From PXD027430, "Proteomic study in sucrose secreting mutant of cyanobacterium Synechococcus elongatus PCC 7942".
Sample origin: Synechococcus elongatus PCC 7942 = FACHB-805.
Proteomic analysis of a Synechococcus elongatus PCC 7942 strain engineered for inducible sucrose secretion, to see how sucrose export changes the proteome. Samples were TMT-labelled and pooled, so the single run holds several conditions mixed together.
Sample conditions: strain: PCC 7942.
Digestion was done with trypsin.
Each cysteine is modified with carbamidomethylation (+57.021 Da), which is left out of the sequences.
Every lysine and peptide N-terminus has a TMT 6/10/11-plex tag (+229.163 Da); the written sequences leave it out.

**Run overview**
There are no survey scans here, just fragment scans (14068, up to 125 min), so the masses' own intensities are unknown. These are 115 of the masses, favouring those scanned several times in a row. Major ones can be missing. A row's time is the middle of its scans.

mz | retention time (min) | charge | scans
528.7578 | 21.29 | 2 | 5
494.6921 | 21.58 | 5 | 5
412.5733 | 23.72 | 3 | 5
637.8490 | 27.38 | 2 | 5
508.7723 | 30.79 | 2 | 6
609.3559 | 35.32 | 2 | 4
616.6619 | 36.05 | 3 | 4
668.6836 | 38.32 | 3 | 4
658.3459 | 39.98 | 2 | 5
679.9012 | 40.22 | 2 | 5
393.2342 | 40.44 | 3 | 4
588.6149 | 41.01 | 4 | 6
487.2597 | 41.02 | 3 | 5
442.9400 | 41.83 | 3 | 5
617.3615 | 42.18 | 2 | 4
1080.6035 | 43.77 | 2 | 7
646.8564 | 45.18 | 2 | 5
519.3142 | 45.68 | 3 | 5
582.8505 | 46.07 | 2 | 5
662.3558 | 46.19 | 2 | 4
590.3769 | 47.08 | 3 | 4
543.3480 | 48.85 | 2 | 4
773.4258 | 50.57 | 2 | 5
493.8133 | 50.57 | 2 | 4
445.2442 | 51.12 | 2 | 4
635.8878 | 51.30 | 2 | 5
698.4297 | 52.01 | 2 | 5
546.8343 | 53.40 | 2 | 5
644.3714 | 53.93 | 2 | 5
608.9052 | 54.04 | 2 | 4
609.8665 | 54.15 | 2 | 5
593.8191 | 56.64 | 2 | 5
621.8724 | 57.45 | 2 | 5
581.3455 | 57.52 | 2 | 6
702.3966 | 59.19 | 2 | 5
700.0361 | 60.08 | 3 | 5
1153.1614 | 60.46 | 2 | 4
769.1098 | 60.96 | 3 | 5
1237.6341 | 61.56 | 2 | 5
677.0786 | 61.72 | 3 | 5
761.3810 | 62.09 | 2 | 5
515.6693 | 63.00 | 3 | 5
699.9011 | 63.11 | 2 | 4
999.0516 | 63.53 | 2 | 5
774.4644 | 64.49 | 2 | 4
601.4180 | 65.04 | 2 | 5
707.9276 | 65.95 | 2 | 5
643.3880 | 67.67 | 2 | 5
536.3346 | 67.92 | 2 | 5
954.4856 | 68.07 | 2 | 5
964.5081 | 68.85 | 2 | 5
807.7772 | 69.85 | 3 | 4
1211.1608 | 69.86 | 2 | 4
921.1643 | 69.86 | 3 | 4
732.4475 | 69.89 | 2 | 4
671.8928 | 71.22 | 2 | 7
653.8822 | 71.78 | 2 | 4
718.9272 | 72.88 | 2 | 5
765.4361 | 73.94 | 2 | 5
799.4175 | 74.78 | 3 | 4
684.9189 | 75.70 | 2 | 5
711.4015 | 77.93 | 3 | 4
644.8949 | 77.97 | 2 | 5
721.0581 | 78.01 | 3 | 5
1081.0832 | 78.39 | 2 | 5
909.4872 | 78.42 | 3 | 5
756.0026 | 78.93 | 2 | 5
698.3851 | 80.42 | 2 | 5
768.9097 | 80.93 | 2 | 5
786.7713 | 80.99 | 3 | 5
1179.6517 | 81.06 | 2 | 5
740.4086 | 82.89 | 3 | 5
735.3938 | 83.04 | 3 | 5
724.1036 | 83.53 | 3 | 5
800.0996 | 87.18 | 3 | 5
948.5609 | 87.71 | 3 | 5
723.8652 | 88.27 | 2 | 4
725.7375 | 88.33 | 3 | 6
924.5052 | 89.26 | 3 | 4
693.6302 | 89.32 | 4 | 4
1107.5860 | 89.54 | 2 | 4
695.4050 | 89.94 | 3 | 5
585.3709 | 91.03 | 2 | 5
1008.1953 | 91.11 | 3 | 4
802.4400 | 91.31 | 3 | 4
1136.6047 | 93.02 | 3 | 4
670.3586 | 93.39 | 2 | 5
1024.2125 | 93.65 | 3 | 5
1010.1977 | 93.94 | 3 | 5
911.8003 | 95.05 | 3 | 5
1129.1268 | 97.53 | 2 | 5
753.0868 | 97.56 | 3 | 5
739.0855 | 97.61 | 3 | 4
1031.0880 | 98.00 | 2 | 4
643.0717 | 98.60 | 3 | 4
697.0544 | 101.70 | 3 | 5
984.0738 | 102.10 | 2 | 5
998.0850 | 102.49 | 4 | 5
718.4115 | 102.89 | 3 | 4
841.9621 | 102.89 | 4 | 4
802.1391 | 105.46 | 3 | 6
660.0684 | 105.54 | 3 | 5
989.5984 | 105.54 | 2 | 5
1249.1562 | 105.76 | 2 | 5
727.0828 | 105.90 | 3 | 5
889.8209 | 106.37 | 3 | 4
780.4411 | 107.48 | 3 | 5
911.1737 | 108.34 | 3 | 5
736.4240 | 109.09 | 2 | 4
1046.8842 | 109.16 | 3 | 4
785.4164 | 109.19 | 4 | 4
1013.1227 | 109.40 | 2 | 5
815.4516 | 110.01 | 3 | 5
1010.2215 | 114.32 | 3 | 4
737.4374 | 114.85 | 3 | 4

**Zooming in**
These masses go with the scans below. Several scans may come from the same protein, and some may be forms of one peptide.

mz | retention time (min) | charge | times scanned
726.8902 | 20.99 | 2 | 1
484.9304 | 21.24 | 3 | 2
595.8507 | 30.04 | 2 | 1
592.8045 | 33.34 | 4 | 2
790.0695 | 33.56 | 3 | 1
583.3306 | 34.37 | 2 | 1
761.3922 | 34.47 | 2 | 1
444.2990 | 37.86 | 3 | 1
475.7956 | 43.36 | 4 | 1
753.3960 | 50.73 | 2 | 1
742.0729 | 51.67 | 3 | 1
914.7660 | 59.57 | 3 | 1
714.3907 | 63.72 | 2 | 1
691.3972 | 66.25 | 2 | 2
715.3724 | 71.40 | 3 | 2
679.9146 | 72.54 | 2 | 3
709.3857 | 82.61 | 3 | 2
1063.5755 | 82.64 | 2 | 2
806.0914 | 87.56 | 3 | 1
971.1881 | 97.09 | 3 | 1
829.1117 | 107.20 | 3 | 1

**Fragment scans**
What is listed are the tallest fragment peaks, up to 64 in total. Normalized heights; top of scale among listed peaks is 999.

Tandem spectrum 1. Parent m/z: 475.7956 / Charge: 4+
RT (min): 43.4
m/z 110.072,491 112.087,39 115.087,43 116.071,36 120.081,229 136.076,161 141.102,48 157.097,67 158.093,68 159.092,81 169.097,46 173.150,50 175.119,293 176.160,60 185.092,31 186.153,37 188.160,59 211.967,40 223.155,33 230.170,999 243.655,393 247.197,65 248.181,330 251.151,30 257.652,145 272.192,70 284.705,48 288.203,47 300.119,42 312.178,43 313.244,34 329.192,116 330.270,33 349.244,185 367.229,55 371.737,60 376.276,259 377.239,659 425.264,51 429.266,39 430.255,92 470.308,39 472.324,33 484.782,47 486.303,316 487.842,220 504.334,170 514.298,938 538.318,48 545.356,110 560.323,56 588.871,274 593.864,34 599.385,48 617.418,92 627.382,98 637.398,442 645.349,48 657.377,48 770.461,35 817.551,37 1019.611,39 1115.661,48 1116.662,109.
Annotated peaks: 376.276 y1, 504.334 y2, 617.418 y3, 487.842 y4 2+, 545.356 y5 2+, 588.871 y6 2+, 637.398 y7 2+, 425.264 y7 3+, 377.239 b1, 514.298 b2, 257.652 b2 2+, 627.382 b3, 349.244 a1, 486.303 a2, 599.385 a3, 157.097 internal-PS-CO, 185.092 internal-PS, 223.155 internal-HL-CO, 251.151 internal-HL, 300.119 internal-PSD, 560.323 internal-SDK, 657.377 internal-PSDK, 770.461 internal-PSDKL, 110.072 Imm-H, 120.081 Imm-F, 230.170 whole tag
Leading candidate: FHLPSDKLQK, 99%
From: Protein Thf1 (thf1, Q31MY4)

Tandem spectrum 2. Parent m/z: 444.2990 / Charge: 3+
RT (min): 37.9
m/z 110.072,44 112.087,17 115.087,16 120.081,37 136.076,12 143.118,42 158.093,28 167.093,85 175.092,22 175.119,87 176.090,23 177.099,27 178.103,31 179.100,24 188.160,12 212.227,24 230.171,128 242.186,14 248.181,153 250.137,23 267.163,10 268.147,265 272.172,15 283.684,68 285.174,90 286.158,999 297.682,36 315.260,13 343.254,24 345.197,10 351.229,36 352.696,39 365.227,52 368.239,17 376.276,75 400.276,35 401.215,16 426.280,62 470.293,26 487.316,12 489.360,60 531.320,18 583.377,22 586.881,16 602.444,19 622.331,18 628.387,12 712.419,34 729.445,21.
Annotated peaks: 376.276 y1, 489.360 y2, 602.444 y3, 487.316 b2, 729.445 b4, 365.227 b4 2+, 470.293 b2-NH3, 583.377 b3-NH3, 712.419 b4-NH3, 112.087 Imm-R-NH3, 230.171 whole tag
Leading candidate: RTLEILK, 90%
From: Circadian clock oscillator protein KaiC (kaiC, Q79PF4)

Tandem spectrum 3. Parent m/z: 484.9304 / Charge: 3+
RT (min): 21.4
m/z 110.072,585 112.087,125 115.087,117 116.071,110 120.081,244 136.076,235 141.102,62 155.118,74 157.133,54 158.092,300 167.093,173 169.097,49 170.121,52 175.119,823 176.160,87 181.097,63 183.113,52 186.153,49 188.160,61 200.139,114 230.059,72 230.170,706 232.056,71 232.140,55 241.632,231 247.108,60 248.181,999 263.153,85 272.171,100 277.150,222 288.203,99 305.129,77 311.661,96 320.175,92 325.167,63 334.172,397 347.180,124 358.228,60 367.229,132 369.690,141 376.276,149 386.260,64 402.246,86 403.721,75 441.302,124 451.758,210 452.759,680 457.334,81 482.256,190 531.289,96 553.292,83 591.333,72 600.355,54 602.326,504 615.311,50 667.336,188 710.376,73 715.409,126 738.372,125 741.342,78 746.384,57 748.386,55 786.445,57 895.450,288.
Annotated peaks: 175.119 y1, 402.246 y3, 531.289 y4, 602.326 y5, 715.409 y6, 786.445 y7, 367.229 b1, 482.256 b2, 241.632 b2 2+, 553.292 b3, 277.150 b3 2+, 667.336 b4, 334.172 b4 2+, 738.372 b5, 369.690 b5 2+, 158.092 y1-NH3, 325.167 b4-H2O 2+, 710.376 a5, 110.072 Imm-H, 112.087 Imm-R-NH3, 230.170 whole tag
Leading candidate: HDANAIAEQVR, 99%
From: Protein Thf1 (thf1, Q31MY4)

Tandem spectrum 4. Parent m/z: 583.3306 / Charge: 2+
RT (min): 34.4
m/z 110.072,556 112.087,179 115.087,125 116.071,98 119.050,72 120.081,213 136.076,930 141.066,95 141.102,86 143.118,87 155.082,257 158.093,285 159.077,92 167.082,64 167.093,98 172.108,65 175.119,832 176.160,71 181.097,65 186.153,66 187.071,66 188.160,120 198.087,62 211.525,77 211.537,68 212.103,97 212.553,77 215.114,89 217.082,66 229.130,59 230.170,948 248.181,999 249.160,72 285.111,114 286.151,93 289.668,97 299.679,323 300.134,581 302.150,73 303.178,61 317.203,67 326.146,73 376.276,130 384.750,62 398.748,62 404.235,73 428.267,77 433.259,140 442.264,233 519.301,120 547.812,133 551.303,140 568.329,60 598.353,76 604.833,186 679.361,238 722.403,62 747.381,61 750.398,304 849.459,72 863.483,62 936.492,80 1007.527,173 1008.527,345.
Annotated peaks: 175.119 y1, 303.178 y3, 849.459 y8, 317.203 b1, 404.235 b2, 551.303 b3, 679.361 b4, 750.398 b5, 863.483 b6, 158.093 y1-NH3, 215.114 y2-NH3, 286.151 y3-NH3, 722.403 a5, 112.087 Imm-R-NH3, 120.081 Imm-F, 230.170 whole tag
Leading candidate: SSFQAIAGR, 99%
From: Protein Thf1 (thf1, Q31MY4)

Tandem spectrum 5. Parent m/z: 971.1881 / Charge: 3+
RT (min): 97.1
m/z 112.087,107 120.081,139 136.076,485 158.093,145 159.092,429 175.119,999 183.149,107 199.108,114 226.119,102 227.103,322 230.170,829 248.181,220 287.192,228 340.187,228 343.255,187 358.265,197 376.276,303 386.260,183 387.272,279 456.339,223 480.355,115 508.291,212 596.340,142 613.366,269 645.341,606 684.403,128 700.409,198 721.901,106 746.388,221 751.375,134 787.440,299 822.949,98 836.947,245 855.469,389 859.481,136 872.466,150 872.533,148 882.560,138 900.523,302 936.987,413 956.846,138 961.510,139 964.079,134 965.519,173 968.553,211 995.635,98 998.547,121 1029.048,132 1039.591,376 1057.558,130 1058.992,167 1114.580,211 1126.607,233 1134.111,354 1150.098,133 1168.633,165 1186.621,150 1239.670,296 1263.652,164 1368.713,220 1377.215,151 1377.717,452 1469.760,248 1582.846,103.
Annotated peaks: 175.119 y1, 387.272 y3, 613.366 y5, 684.403 y6, 855.469 y8, 968.553 y9, 1039.591 y10, 1168.633 y11, 1239.670 y12, 1368.713 y13, 1469.760 y14, 1582.846 y15, 1134.111 y20 2+, 1263.652 y23 2+, 287.192 b1, 386.260 b2, 645.341 b5, 746.388 b6, 508.291 b8 2+, 721.901 b11 2+, 836.947 b13 2+, 872.466 b14 2+, 936.987 b15 2+, 1029.048 b17 2+, 1057.558 b18 2+, 1114.580 b19 2+, 1150.098 b20 2+, 158.093 y1-NH3, 596.340 y5-NH3, 998.547 b8-NH3, 1126.607 b9-NH3, 358.265 a2, 965.519 precursor-NH3 3+, 199.108 internal-PE-CO, 227.103 internal-PE, 340.187 internal-PEL, 112.087 Imm-R-NH3, 159.092 Imm-W, 230.170 whole tag
Leading candidate: GVGSDTIRQWLTEAEALGNAPELVR, 99%
From: Protein Thf1 (thf1, Q31MY4)

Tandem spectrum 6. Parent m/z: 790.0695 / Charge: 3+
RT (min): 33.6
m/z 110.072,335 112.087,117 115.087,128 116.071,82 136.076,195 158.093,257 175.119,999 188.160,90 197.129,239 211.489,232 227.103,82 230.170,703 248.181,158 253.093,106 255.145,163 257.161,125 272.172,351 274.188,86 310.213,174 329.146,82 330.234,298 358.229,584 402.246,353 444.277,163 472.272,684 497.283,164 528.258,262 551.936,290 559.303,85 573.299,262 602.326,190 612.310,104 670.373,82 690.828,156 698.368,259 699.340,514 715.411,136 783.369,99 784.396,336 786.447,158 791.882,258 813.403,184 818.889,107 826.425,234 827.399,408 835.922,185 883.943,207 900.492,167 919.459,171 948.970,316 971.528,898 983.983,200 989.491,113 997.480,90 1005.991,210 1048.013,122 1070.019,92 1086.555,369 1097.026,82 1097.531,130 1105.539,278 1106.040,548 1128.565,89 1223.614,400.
Relative to scan 3, the neutral mass is about 915.42 Da heavier. Recurring here: scan 3's y1, y3, y5, y6 and y7. Moved by the same mass, divided by the ion's charge: that scan's b2 2+ to 699.340 (b9 2+ here), b4 2+ to 791.882 (b11 2+ here), b5 2+ to 827.399 (b12 2+ here).
Annotated peaks: 175.119 y1, 274.188 y2, 402.246 y3, 602.326 y5, 715.411 y6, 786.447 y7, 900.492 y8, 971.528 y9, 1086.555 y10, 1223.614 y11, 612.310 y11 2+, 835.922 y14 2+, 948.970 y16 2+, 1005.991 y17 2+, 358.229 b1, 472.272 b2, 698.368 b4, 826.425 b5, 989.491 b6, 573.299 b7 2+, 699.340 b9 2+, 791.882 b11 2+, 827.399 b12 2+, 883.943 b13 2+, 919.459 b14 2+, 983.983 b15 2+, 1048.013 b16 2+, 158.093 y1-NH3, 257.161 y2-NH3, 997.480 y17-NH3 2+, 1128.565 b7-NH3, 690.828 b9-NH3 2+, 783.369 b11-NH3 2+, 818.889 b12-NH3 2+, 330.234 a1, 444.277 a2, 670.373 a4, 784.396 precursor-NH3 3+, 227.103 internal-PE, 253.093 internal-HD, 329.146 internal-AEQ, 110.072 Imm-H, 112.087 Imm-R-NH3, 136.076 Imm-Y, 230.170 whole tag
Leading candidate: QNPEQYRHDANAIAEQVR, 99%
From: Protein Thf1 (thf1, Q31MY4)

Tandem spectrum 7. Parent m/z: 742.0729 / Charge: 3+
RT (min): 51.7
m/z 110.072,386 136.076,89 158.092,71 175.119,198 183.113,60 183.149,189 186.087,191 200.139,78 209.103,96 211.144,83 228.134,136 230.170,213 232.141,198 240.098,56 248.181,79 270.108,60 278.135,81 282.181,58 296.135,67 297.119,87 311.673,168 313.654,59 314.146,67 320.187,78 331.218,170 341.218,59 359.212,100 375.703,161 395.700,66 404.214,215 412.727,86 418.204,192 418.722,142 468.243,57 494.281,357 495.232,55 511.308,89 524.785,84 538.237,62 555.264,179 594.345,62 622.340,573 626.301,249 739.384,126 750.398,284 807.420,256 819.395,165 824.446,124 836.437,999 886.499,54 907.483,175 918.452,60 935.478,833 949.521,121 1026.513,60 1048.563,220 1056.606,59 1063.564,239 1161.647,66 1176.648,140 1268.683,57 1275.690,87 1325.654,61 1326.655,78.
Annotated peaks: 175.119 y1, 232.141 y2, 418.204 y4, 555.264 y5, 278.135 y5 2+, 626.301 y6, 313.654 y6 2+, 739.384 y7, 836.437 y8, 418.722 y8 2+, 949.521 y9, 1063.564 y10, 1176.648 y11, 331.218 b1, 494.281 b2, 622.340 b3, 750.398 b4, 807.420 b5, 935.478 b6, 1048.563 b7, 1161.647 b8, 1275.690 b9, 158.092 y1-NH3, 538.237 y5-NH3, 918.452 b6-NH3, 594.345 a3, 907.483 a6, 183.149 internal-LP-CO, 186.087 internal-QG, 200.139 internal-LN-CO, 209.103 internal-AH, 211.144 internal-LP, 228.134 internal-LN, 282.181 internal-PIA, 314.146 internal-QQG, 341.218 internal-ILN, 110.072 Imm-H, 136.076 Imm-Y, 230.170 whole tag
Leading candidate: TYQQGQILNLPIAHGEGR, 99%
From: Phosphoribosylformylglycinamidine synthase subunit PurQ (purQ, Q31Q18)

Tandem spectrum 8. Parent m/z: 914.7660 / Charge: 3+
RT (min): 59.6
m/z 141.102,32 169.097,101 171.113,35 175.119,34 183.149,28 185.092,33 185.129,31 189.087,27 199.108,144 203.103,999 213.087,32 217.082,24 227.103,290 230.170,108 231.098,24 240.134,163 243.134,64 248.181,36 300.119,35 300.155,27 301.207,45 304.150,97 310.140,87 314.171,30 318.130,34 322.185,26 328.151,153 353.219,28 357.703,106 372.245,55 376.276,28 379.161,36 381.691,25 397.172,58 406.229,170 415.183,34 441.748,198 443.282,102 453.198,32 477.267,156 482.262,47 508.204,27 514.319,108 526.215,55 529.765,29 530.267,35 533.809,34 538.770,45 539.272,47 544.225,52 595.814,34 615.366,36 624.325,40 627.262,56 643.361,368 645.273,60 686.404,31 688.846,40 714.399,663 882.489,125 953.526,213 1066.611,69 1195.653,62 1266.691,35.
Annotated peaks: 203.103 y2, 304.150 y3, 301.207 b1, 372.245 b2, 443.282 b3, 514.319 b4, 643.361 b5, 714.399 b6, 882.489 b8, 953.526 b9, 1066.611 b10, 1195.653 b11, 1266.691 b12, 185.092 y2-H2O, 415.183 y4-H2O, 615.366 a5, 686.404 a6, 141.102 internal-AP-CO, 169.097 internal-AP, 171.113 internal-TP-CO, 185.129 internal-AL, 189.087 internal-TS, 199.108 internal-TP, 213.087 internal-ET-H2O, 217.082 internal-SE, 227.103 internal-PE, 231.098 internal-ET, 240.134 internal-APA, 243.134 internal-LE, 300.119 internal-ETS-H2O, 310.140 internal-PET-H2O, 314.171 internal-ALE, 318.130 internal-ETS, 328.151 internal-PET, 353.219 internal-PAAL, 453.198 internal-PEPE, 482.262 internal-PAALE, 544.225 internal-PETSE, 645.273 internal-PETSET, 230.170 whole tag
Leading candidate: AAAAEAPAALEASSDNPEPETSETPS, 99%
From: Protein Thf1 (thf1, Q31MY4)

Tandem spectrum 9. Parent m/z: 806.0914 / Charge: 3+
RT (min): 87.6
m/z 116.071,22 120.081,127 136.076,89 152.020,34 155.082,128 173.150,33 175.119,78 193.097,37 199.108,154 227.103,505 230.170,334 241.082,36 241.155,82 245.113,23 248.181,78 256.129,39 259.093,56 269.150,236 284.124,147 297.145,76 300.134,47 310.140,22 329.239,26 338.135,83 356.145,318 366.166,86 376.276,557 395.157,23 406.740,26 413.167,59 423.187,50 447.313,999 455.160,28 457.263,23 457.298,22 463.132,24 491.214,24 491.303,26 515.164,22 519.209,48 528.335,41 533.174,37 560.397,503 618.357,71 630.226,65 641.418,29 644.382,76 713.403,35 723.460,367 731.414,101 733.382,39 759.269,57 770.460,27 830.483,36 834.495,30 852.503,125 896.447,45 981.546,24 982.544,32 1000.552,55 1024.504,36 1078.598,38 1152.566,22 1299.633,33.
Annotated peaks: 175.119 y1, 618.357 y6, 733.382 y7, 896.447 y8, 1024.504 y9, 1152.566 y10, 1299.633 y11, 329.239 b1, 644.382 b4, 731.414 b5, 830.483 b6, 713.403 b5-H2O, 1000.552 b8-H2O, 120.081 Imm-F, 136.076 Imm-Y, 230.170 whole tag
Leading candidate: VSIDSVTSVFQQYDASSVVR, 90%
From: Circadian clock oscillator protein KaiC (kaiC, Q79PF4)

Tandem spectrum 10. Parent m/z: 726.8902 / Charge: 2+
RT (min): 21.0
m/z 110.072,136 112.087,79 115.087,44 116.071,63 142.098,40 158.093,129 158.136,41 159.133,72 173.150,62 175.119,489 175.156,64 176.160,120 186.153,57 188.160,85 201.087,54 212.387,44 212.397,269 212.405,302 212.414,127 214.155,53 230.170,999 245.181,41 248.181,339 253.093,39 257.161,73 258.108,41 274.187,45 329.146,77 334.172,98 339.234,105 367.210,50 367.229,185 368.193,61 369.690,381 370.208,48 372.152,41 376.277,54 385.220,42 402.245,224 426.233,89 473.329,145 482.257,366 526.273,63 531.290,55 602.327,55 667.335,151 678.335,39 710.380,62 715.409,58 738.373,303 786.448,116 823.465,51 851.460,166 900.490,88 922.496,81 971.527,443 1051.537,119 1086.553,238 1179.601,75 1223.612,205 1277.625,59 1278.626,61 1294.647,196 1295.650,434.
Same neutral mass as scan 3, at another charge and at about the same time. The peaks in common include that scan's b5, b5 2+, y1, y3, y4, y5, y6 and y7.
Annotated peaks: 175.119 y1, 274.187 y2, 402.245 y3, 531.290 y4, 602.327 y5, 715.409 y6, 786.448 y7, 900.490 y8, 971.527 y9, 1086.553 y10, 367.229 b1, 482.257 b2, 667.335 b4, 738.373 b5, 369.690 b5 2+, 851.460 b6, 426.233 b6 2+, 922.496 b7, 1051.537 b8, 526.273 b8 2+, 1179.601 b9, 158.093 y1-NH3, 257.161 y2-NH3, 385.220 y3-NH3, 339.234 a1, 710.380 a5, 823.465 a6, 201.087 internal-AE, 258.108 internal-EQ, 329.146 internal-AEQ, 370.208 internal-ANAI, 372.152 internal-DANA, 110.072 Imm-H, 112.087 Imm-R-NH3, 230.170 whole tag
Leading candidate: HDANAIAEQVR, 99%
From: Protein Thf1 (thf1, Q31MY4)

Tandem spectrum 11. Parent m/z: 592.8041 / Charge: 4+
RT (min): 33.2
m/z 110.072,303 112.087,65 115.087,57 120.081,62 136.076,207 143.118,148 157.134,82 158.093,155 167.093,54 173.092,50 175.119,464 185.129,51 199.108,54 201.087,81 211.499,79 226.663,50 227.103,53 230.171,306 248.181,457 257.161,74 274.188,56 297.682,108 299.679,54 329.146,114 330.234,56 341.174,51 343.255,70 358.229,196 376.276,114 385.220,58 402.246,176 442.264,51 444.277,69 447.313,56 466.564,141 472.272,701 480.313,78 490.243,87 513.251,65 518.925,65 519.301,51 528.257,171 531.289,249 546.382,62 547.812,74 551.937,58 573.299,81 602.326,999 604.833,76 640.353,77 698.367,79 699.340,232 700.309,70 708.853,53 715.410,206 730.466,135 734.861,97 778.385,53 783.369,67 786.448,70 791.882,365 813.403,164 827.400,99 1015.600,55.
Same neutral mass as scan 6, at another charge and at about the same time. Shared peaks include scan 6's b11 2+, b12 2+, y1, y2, y3, y5, y6 and y7.
Annotated peaks: 175.119 y1, 274.188 y2, 402.246 y3, 531.289 y4, 602.326 y5, 715.410 y6, 786.448 y7, 358.229 b1, 472.272 b2, 698.367 b4, 573.299 b7 2+, 699.340 b9 2+, 466.564 b9 3+, 734.861 b10 2+, 490.243 b10 3+, 791.882 b11 2+, 528.257 b11 3+, 827.400 b12 2+, 551.937 b12 3+, 158.093 y1-NH3, 257.161 y2-NH3, 385.220 y3-NH3, 783.369 b11-NH3 2+, 330.234 a1, 444.277 a2, 157.134 internal-AI-CO, 173.092 internal-AE-CO, 185.129 internal-AI, 199.108 internal-PE-CO, 201.087 internal-AE, 227.103 internal-PE, 329.146 internal-AEQ, 110.072 Imm-H, 112.087 Imm-R-NH3, 136.076 Imm-Y, 230.171 whole tag
Leading candidate: QNPEQYRHDANAIAEQVR, 99%
From: Protein Thf1 (thf1, Q31MY4)

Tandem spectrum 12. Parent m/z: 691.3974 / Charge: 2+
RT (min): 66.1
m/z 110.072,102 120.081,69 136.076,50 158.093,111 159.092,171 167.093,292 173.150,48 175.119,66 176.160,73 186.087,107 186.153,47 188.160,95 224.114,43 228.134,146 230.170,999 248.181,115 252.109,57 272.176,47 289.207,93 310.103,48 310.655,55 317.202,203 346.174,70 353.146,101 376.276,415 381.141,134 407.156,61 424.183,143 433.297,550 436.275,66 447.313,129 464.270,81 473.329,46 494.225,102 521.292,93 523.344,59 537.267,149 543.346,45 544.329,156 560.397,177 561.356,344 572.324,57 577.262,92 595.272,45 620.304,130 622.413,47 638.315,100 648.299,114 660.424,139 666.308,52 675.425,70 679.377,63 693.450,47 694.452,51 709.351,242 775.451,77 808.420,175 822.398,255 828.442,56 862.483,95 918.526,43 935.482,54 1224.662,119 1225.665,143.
Annotated peaks: 376.276 y1, 447.313 y2, 560.397 y3, 675.425 y4, 918.526 y6, 317.202 b1, 464.270 b2, 521.292 b3, 822.398 b5, 935.482 b6, 289.207 a1, 436.275 a2, 120.081 Imm-F, 159.092 Imm-W, 230.170 whole tag
Leading candidate: SFGWDLAK, 99%
From: Circadian clock oscillator protein KaiC (kaiC, Q79PF4)

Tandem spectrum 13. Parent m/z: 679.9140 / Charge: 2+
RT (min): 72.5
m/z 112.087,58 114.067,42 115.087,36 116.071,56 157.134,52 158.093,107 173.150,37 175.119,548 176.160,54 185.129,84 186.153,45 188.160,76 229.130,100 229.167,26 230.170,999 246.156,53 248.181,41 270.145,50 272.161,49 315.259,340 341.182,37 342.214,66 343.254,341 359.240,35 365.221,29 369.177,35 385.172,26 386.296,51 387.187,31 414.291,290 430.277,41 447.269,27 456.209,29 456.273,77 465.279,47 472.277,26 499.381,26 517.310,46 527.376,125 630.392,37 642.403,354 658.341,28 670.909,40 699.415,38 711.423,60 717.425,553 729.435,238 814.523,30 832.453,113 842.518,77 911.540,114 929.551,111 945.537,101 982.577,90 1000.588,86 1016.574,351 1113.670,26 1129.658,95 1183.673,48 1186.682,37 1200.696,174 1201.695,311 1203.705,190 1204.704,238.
Annotated peaks: 175.119 y1, 246.156 y2, 359.240 y3, 430.277 y4, 517.310 y5, 630.392 y6, 717.425 y7, 832.453 y8, 945.537 y9, 1016.574 y10, 343.254 b1, 414.291 b2, 527.376 b3, 642.403 b4, 729.435 b5, 842.518 b6, 929.551 b7, 1000.588 b8, 1113.670 b9, 158.093 y1-NH3, 229.130 y2-NH3, 342.214 y3-NH3, 699.415 y7-H2O, 711.423 b5-H2O, 911.540 b7-H2O, 982.577 b8-H2O, 315.259 a1, 386.296 a2, 499.381 a3, 814.523 a6, 670.909 precursor-H2O 2+, 157.134 internal-AI-CO, 185.129 internal-AI, 272.161 internal-LSA, 387.187 internal-AIDS, 112.087 Imm-R-NH3, 230.170 whole tag
Leading candidate: IAIDSLSALAR, 99%
From: Circadian clock oscillator protein KaiC (kaiC, Q79PF4)

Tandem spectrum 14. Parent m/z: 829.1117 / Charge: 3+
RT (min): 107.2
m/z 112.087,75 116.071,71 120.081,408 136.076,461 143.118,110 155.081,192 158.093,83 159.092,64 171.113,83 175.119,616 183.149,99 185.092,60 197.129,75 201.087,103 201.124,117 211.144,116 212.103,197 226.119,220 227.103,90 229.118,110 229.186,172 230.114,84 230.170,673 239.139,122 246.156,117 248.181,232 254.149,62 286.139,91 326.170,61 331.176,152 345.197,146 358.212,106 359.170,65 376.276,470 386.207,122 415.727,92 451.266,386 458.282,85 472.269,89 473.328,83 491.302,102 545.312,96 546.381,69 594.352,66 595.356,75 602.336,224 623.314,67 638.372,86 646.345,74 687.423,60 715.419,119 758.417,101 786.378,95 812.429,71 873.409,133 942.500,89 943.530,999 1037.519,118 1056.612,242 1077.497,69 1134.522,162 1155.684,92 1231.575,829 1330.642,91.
Annotated peaks: 175.119 y1, 451.266 y3, 623.314 y5, 786.378 y6, 873.409 y7, 1077.497 y9, 1134.522 y10, 1231.575 y11, 1330.642 y12, 942.500 y17 2+, 345.197 b1, 458.282 b2, 545.312 b3, 602.336 b4, 715.419 b5, 943.530 b7, 1056.612 b8, 1155.684 b9, 158.093 y1-NH3, 812.429 b6-H2O, 687.423 a5, 143.118 internal-GL-CO, 155.081 internal-PG, 171.113 internal-GL, 197.129 internal-VP, 201.124 internal-LS, 212.103 internal-PGG, 229.118 internal-LD, 254.149 internal-VPG, 286.139 internal-GLD, 359.170 internal-PGGF, 112.087 Imm-R-NH3, 120.081 Imm-F, 136.076 Imm-Y, 230.170 whole tag
Leading candidate: DLSGLDLIVVPGGFSYGDYLR, 99%
From: Phosphoribosylformylglycinamidine synthase subunit PurQ (purQ, Q31Q18)

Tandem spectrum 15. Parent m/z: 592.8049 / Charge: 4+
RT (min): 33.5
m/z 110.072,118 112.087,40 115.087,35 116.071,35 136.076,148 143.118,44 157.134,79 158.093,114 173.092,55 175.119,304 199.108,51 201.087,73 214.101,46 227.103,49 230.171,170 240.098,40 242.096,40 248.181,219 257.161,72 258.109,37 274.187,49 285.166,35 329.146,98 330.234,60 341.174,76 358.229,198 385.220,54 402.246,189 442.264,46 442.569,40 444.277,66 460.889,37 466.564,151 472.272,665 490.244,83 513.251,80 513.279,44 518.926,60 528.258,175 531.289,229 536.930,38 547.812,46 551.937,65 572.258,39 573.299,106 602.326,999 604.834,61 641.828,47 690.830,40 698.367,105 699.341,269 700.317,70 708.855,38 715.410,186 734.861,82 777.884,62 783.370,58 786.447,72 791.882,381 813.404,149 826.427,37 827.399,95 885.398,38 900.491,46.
Same precursor as scan 11 and at about the same time. Shared peaks include scan 11's b12 3+, y1, y2, y3, y4, y5, y6 and y7.
Annotated peaks: 175.119 y1, 274.187 y2, 402.246 y3, 531.289 y4, 602.326 y5, 715.410 y6, 786.447 y7, 900.491 y8, 358.229 b1, 472.272 b2, 698.367 b4, 826.427 b5, 573.299 b7 2+, 641.828 b8 2+, 699.341 b9 2+, 466.564 b9 3+, 734.861 b10 2+, 490.244 b10 3+, 791.882 b11 2+, 528.258 b11 3+, 827.399 b12 2+, 551.937 b12 3+, 158.093 y1-NH3, 257.161 y2-NH3, 385.220 y3-NH3, 513.279 y4-H2O, 690.830 b9-NH3 2+, 783.370 b11-NH3 2+, 330.234 a1, 444.277 a2, 173.092 internal-AE-CO, 199.108 internal-PE-CO, 201.087 internal-AE, 227.103 internal-PE, 240.098 internal-EQ-H2O, 258.109 internal-EQ, 329.146 internal-AEQ, 572.258 internal-YRHD, 110.072 Imm-H, 112.087 Imm-R-NH3, 136.076 Imm-Y, 230.171 whole tag
Leading candidate: QNPEQYRHDANAIAEQVR, 99%
From: Protein Thf1 (thf1, Q31MY4)

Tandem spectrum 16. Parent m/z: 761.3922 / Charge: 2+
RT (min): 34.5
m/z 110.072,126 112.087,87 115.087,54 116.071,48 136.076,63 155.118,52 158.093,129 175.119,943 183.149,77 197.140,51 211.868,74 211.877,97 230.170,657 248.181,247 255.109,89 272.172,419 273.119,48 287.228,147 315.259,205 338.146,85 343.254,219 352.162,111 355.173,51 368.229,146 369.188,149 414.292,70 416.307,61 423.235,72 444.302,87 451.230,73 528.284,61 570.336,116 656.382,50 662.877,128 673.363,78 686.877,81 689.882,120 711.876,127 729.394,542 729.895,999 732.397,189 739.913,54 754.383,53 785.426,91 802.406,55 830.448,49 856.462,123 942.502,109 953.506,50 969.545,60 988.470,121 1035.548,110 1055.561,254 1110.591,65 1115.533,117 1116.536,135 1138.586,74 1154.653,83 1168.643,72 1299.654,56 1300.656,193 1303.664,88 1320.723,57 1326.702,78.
Annotated peaks: 175.119 y1, 673.363 y6, 802.406 y7, 343.254 b1, 444.302 b2, 158.093 y1-NH3, 273.119 y2-NH3, 1115.533 y10-CH4SO, 656.382 b4-CH4SO, 785.426 b5-CH4SO, 856.462 b6-CH4SO, 969.545 b7-CH4SO, 1168.643 b9-CH4SO, 315.259 a1, 416.307 a2, 729.394 precursor-CH4SO 2+, 112.087 Imm-R-NH3, 230.170 whole tag, 1116.536 y10-CH4SO 13C
Leading candidate: ITM(ox)EEAIQADR, 99%
From: Protein Thf1 (thf1, Q31MY4)

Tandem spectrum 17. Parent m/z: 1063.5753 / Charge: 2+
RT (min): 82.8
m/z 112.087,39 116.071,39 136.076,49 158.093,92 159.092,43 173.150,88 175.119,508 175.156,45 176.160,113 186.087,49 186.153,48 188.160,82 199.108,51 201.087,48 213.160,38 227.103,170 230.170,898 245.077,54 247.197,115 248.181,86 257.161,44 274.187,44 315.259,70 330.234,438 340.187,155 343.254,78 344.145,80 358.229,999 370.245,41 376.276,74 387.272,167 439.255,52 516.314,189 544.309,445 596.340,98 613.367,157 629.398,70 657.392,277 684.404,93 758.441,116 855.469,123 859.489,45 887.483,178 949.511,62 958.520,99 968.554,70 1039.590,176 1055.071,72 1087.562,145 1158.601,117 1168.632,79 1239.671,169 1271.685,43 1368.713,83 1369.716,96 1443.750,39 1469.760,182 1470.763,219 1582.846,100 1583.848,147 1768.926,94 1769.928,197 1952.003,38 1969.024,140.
Relative to scan 5, the neutral mass is about 785.41 Da lighter. The peaks in common include scan 5's y8, y9, y10, y11, y12, y13, y14 and y15.
Annotated peaks: 175.119 y1, 274.187 y2, 387.272 y3, 516.314 y4, 613.367 y5, 684.404 y6, 855.469 y8, 968.554 y9, 1039.590 y10, 1168.632 y11, 1239.671 y12, 1368.713 y13, 1469.760 y14, 1582.846 y15, 1768.926 y16, 358.229 b1, 544.309 b2, 657.392 b3, 758.441 b4, 887.483 b5, 958.520 b6, 1087.562 b7, 1158.601 b8, 1271.685 b9, 158.093 y1-NH3, 257.161 y2-NH3, 370.245 y3-NH3, 596.340 y5-NH3, 330.234 a1, 629.398 a3, 859.489 a5, 1055.071 precursor-NH3 2+, 186.087 internal-NA, 199.108 internal-PE-CO, 201.087 internal-EA, 213.160 internal-LV, 227.103 internal-PE, 340.187 internal-PEL, 439.255 internal-PELV, 112.087 Imm-R-NH3, 159.092 Imm-W, 230.170 whole tag, 1369.716 y13 13C, 1470.763 y14 13C, 1583.848 y15 13C, 1769.928 y16 13C
Leading candidate: QWLTEAEALGNAPELVR, 99%
From: Protein Thf1 (thf1, Q31MY4)

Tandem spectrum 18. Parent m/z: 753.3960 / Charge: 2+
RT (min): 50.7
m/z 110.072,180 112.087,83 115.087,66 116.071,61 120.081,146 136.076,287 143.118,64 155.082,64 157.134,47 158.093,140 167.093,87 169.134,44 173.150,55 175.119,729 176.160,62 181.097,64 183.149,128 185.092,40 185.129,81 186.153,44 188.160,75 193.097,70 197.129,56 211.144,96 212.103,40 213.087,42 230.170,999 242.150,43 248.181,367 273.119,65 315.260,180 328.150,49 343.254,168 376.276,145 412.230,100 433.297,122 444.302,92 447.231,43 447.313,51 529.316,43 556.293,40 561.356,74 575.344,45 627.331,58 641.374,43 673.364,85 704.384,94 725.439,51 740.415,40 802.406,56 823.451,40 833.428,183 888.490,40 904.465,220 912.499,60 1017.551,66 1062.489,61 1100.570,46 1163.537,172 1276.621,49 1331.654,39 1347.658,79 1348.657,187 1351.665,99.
Relative to scan 16, the neutral mass is about 15.99 Da lighter. Recurring here: scan 16's b1, b2, y1, y6 and y7.
Annotated peaks: 175.119 y1, 673.364 y6, 802.406 y7, 1062.489 y9, 1163.537 y10, 343.254 b1, 444.302 b2, 575.344 b3, 704.384 b4, 833.428 b5, 904.465 b6, 1017.551 b7, 158.093 y1-NH3, 273.119 y2-NH3, 315.260 a1, 112.087 Imm-R-NH3, 230.170 whole tag
Leading candidate: ITMEEAIQADR, 99%
From: Protein Thf1 (thf1, Q31MY4)

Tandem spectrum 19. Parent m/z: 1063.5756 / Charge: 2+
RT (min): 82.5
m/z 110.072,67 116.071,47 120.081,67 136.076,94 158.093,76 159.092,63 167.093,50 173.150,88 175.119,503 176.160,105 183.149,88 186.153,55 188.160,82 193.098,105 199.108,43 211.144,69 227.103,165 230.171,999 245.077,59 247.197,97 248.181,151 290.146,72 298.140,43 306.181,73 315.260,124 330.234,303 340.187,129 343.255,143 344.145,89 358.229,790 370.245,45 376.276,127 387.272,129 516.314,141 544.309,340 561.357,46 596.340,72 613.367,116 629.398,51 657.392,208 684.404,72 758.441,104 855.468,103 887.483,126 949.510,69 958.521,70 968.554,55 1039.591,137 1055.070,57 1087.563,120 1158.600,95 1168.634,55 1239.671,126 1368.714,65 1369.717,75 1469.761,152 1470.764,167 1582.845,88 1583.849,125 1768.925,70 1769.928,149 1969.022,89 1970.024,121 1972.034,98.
The same precursor as scan 17 and at about the same time. Recurring here: that scan's y9, y10, y11, y12, y13, y14, y15 and y16.
Annotated peaks: 175.119 y1, 387.272 y3, 516.314 y4, 613.367 y5, 684.404 y6, 855.468 y8, 968.554 y9, 1039.591 y10, 1168.634 y11, 1239.671 y12, 1368.714 y13, 1469.761 y14, 1582.845 y15, 1768.925 y16, 358.229 b1, 544.309 b2, 657.392 b3, 758.441 b4, 887.483 b5, 958.521 b6, 1087.563 b7, 1158.600 b8, 158.093 y1-NH3, 370.245 y3-NH3, 596.340 y5-NH3, 330.234 a1, 629.398 a3, 1055.070 precursor-NH3 2+, 199.108 internal-PE-CO, 227.103 internal-PE, 298.140 internal-APE, 340.187 internal-PEL, 159.092 Imm-W, 230.171 whole tag, 1369.717 y13 13C, 1470.764 y14 13C, 1583.849 y15 13C
Leading candidate: QWLTEAEALGNAPELVR, 99%
From: Protein Thf1 (thf1, Q31MY4)

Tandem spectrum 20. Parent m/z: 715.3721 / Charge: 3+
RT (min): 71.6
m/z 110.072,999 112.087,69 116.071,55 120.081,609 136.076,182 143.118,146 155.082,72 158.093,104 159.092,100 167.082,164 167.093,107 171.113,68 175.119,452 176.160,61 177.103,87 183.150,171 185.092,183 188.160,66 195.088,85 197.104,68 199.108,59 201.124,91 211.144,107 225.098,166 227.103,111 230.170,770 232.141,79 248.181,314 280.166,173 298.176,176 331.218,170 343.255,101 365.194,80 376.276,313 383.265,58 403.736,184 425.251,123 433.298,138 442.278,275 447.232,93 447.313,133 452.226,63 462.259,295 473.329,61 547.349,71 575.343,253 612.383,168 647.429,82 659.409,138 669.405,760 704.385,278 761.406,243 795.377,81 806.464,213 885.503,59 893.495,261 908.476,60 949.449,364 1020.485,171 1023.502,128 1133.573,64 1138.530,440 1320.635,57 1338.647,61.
Annotated peaks: 175.119 y1, 232.141 y2, 442.278 y4, 612.383 y6, 669.405 y7, 806.464 y8, 403.736 y8 2+, 893.495 y9, 331.218 b1, 462.259 b2, 575.343 b3, 704.385 b4, 761.406 b5, 908.476 b6, 1023.502 b7, 1138.530 b8, 1338.647 b10, 795.377 b13 2+, 158.093 y1-NH3, 425.251 y4-NH3, 1320.635 b10-H2O, 547.349 a3, 143.118 internal-GL-CO, 167.093 internal-HG-CO, 171.113 internal-GL, 183.150 internal-LP-CO, 195.088 internal-HG, 197.104 internal-SH-CO, 201.124 internal-IS, 211.144 internal-LP, 225.098 internal-SH, 365.194 internal-HGGL, 110.072 Imm-H, 112.087 Imm-R-NH3, 120.081 Imm-F, 230.170 whole tag
Leading candidate: TMIEGFDDISHGGLPIGR, 99%
From: Circadian clock oscillator protein KaiC (kaiC, Q79PF4)

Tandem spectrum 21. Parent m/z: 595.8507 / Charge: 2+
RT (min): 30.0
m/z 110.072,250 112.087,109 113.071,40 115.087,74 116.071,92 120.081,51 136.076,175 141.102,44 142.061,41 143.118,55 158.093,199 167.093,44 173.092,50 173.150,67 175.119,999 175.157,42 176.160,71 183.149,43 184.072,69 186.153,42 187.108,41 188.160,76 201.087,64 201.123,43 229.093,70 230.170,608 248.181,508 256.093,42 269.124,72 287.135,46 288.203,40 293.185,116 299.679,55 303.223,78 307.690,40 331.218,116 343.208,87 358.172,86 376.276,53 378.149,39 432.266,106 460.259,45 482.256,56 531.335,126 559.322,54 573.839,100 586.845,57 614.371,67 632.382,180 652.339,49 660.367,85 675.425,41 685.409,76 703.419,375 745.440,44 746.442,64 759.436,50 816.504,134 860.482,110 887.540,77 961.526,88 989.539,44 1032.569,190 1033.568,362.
Annotated peaks: 175.119 y1, 559.322 y5, 660.367 y6, 759.436 y7, 860.482 y8, 331.218 b1, 432.266 b2, 531.335 b3, 632.382 b4, 703.419 b5, 816.504 b6, 887.540 b7, 158.093 y1-NH3, 287.135 y2-NH3, 358.172 y3-NH3, 614.371 b4-H2O, 685.409 b5-H2O, 303.223 a1, 675.425 a5, 586.845 precursor-H2O 2+, 173.092 internal-TA, 201.087 internal-AE, 201.123 internal-TV, 112.087 Imm-R-NH3, 230.170 whole tag
Leading candidate: TTVTAIAER, 99%
From: Protein Thf1 (thf1, Q31MY4)

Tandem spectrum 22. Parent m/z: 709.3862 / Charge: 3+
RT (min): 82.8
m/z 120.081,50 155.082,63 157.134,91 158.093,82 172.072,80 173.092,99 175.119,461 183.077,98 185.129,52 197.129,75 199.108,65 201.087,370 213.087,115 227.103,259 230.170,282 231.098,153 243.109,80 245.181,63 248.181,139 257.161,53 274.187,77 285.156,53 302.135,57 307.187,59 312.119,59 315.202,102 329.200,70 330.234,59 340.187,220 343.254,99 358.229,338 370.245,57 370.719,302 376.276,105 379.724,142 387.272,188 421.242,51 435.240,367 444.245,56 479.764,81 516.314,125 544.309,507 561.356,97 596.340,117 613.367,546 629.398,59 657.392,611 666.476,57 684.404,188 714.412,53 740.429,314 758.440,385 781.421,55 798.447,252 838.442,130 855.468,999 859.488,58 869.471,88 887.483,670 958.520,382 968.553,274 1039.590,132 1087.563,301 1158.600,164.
The same neutral mass as scan 19, in a different charge state and at about the same time. Recurring here: scan 19's y1, y3, y4, y5, y6, y8, y9 and y10.
Annotated peaks: 175.119 y1, 274.187 y2, 387.272 y3, 516.314 y4, 613.367 y5, 307.187 y5 2+, 684.404 y6, 798.447 y7, 855.468 y8, 968.553 y9, 1039.590 y10, 358.229 b1, 544.309 b2, 657.392 b3, 758.440 b4, 887.483 b5, 958.520 b6, 1087.563 b7, 1158.600 b8, 158.093 y1-NH3, 257.161 y2-NH3, 370.245 y3-NH3, 596.340 y5-NH3, 781.421 y7-NH3, 838.442 y8-NH3, 740.429 b4-H2O, 869.471 b5-H2O, 330.234 a1, 629.398 a3, 859.488 a5, 157.134 internal-AL-CO, 172.072 internal-GN, 173.092 internal-EA-CO, 183.077 internal-EA-H2O, 185.129 internal-AL, 199.108 internal-PE-CO, 201.087 internal-EA, 213.087 internal-TE-H2O, 227.103 internal-PE, 231.098 internal-TE, 243.109 internal-GNA, 285.156 internal-LGN, 302.135 internal-TEA, 340.187 internal-PEL, 230.170 whole tag
Leading candidate: QWLTEAEALGNAPELVR, 99%
From: Protein Thf1 (thf1, Q31MY4)

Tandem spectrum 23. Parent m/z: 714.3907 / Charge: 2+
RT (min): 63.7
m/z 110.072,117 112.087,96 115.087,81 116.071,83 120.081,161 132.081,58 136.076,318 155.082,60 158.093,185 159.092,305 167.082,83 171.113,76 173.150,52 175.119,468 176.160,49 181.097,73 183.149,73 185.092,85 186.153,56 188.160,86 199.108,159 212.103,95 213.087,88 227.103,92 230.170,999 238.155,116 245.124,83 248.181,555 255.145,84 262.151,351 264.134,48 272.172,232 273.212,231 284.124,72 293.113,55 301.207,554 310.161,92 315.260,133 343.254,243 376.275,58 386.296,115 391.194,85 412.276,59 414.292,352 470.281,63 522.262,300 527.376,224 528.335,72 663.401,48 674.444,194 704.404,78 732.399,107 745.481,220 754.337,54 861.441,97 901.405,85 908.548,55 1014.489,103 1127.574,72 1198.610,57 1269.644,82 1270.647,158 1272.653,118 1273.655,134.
Annotated peaks: 175.119 y1, 262.151 y2, 391.194 y3, 754.337 y6, 901.405 y7, 1014.489 y8, 1127.574 y9, 301.207 b1, 414.292 b2, 527.376 b3, 674.444 b4, 745.481 b5, 908.548 b6, 158.093 y1-NH3, 245.124 y2-NH3, 273.212 a1, 386.296 a2, 112.087 Imm-R-NH3, 120.081 Imm-F, 136.076 Imm-Y, 230.170 whole tag
Leading candidate: AILFAYEESR, 99%
From: Circadian clock oscillator protein KaiC (kaiC, Q79PF4)

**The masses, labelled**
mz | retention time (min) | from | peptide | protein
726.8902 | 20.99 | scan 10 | HDANAIAEQVR | thf1
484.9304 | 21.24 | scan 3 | HDANAIAEQVR | thf1
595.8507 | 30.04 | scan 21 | TTVTAIAER | thf1
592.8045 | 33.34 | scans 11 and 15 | QNPEQYRHDANAIAEQVR | thf1
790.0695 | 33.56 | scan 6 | QNPEQYRHDANAIAEQVR | thf1
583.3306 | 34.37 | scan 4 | SSFQAIAGR | thf1
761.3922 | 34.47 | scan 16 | ITM(ox)EEAIQADR | thf1
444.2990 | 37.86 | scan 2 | RTLEILK | kaiC
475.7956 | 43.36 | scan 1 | FHLPSDKLQK | thf1
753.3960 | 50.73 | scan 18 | ITMEEAIQADR | thf1
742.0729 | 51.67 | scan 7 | TYQQGQILNLPIAHGEGR | purQ
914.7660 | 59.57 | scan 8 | AAAAEAPAALEASSDNPEPETSETPS | thf1
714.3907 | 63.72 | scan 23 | AILFAYEESR | kaiC
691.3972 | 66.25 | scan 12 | SFGWDLAK | kaiC
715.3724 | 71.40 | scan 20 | TMIEGFDDISHGGLPIGR | kaiC
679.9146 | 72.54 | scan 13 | IAIDSLSALAR | kaiC
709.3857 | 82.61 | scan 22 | QWLTEAEALGNAPELVR | thf1
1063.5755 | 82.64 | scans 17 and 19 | QWLTEAEALGNAPELVR | thf1
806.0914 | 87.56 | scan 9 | VSIDSVTSVFQQYDASSVVR | kaiC
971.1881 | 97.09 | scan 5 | GVGSDTIRQWLTEAEALGNAPELVR | thf1
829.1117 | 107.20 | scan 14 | DLSGLDLIVVPGGFSYGDYLR | purQ

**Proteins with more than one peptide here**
- Scans 1, 3, 4, 5, 6, 8, 10, 11, 15, 16, 17, 18, 19, 21 and 22: 9 peptides of Protein Thf1 (thf1, Q31MY4). These scans cover residues 86-137, 170-188, 205-215 and 229-254 of its 254 residues.
- Scans 2, 9, 12, 13, 20 and 23: 6 peptides of Circadian clock oscillator protein KaiC (kaiC, Q79PF4). These scans cover residues 23-40, 89-96, 142-161, 218-224, 312-321 and 375-385 of its 519 residues.
- Scans 7 and 14: 2 peptides of Phosphoribosylformylglycinamidine synthase subunit PurQ (purQ, Q31Q18). These scans cover residues 38-58 and 129-146 of its 221 residues.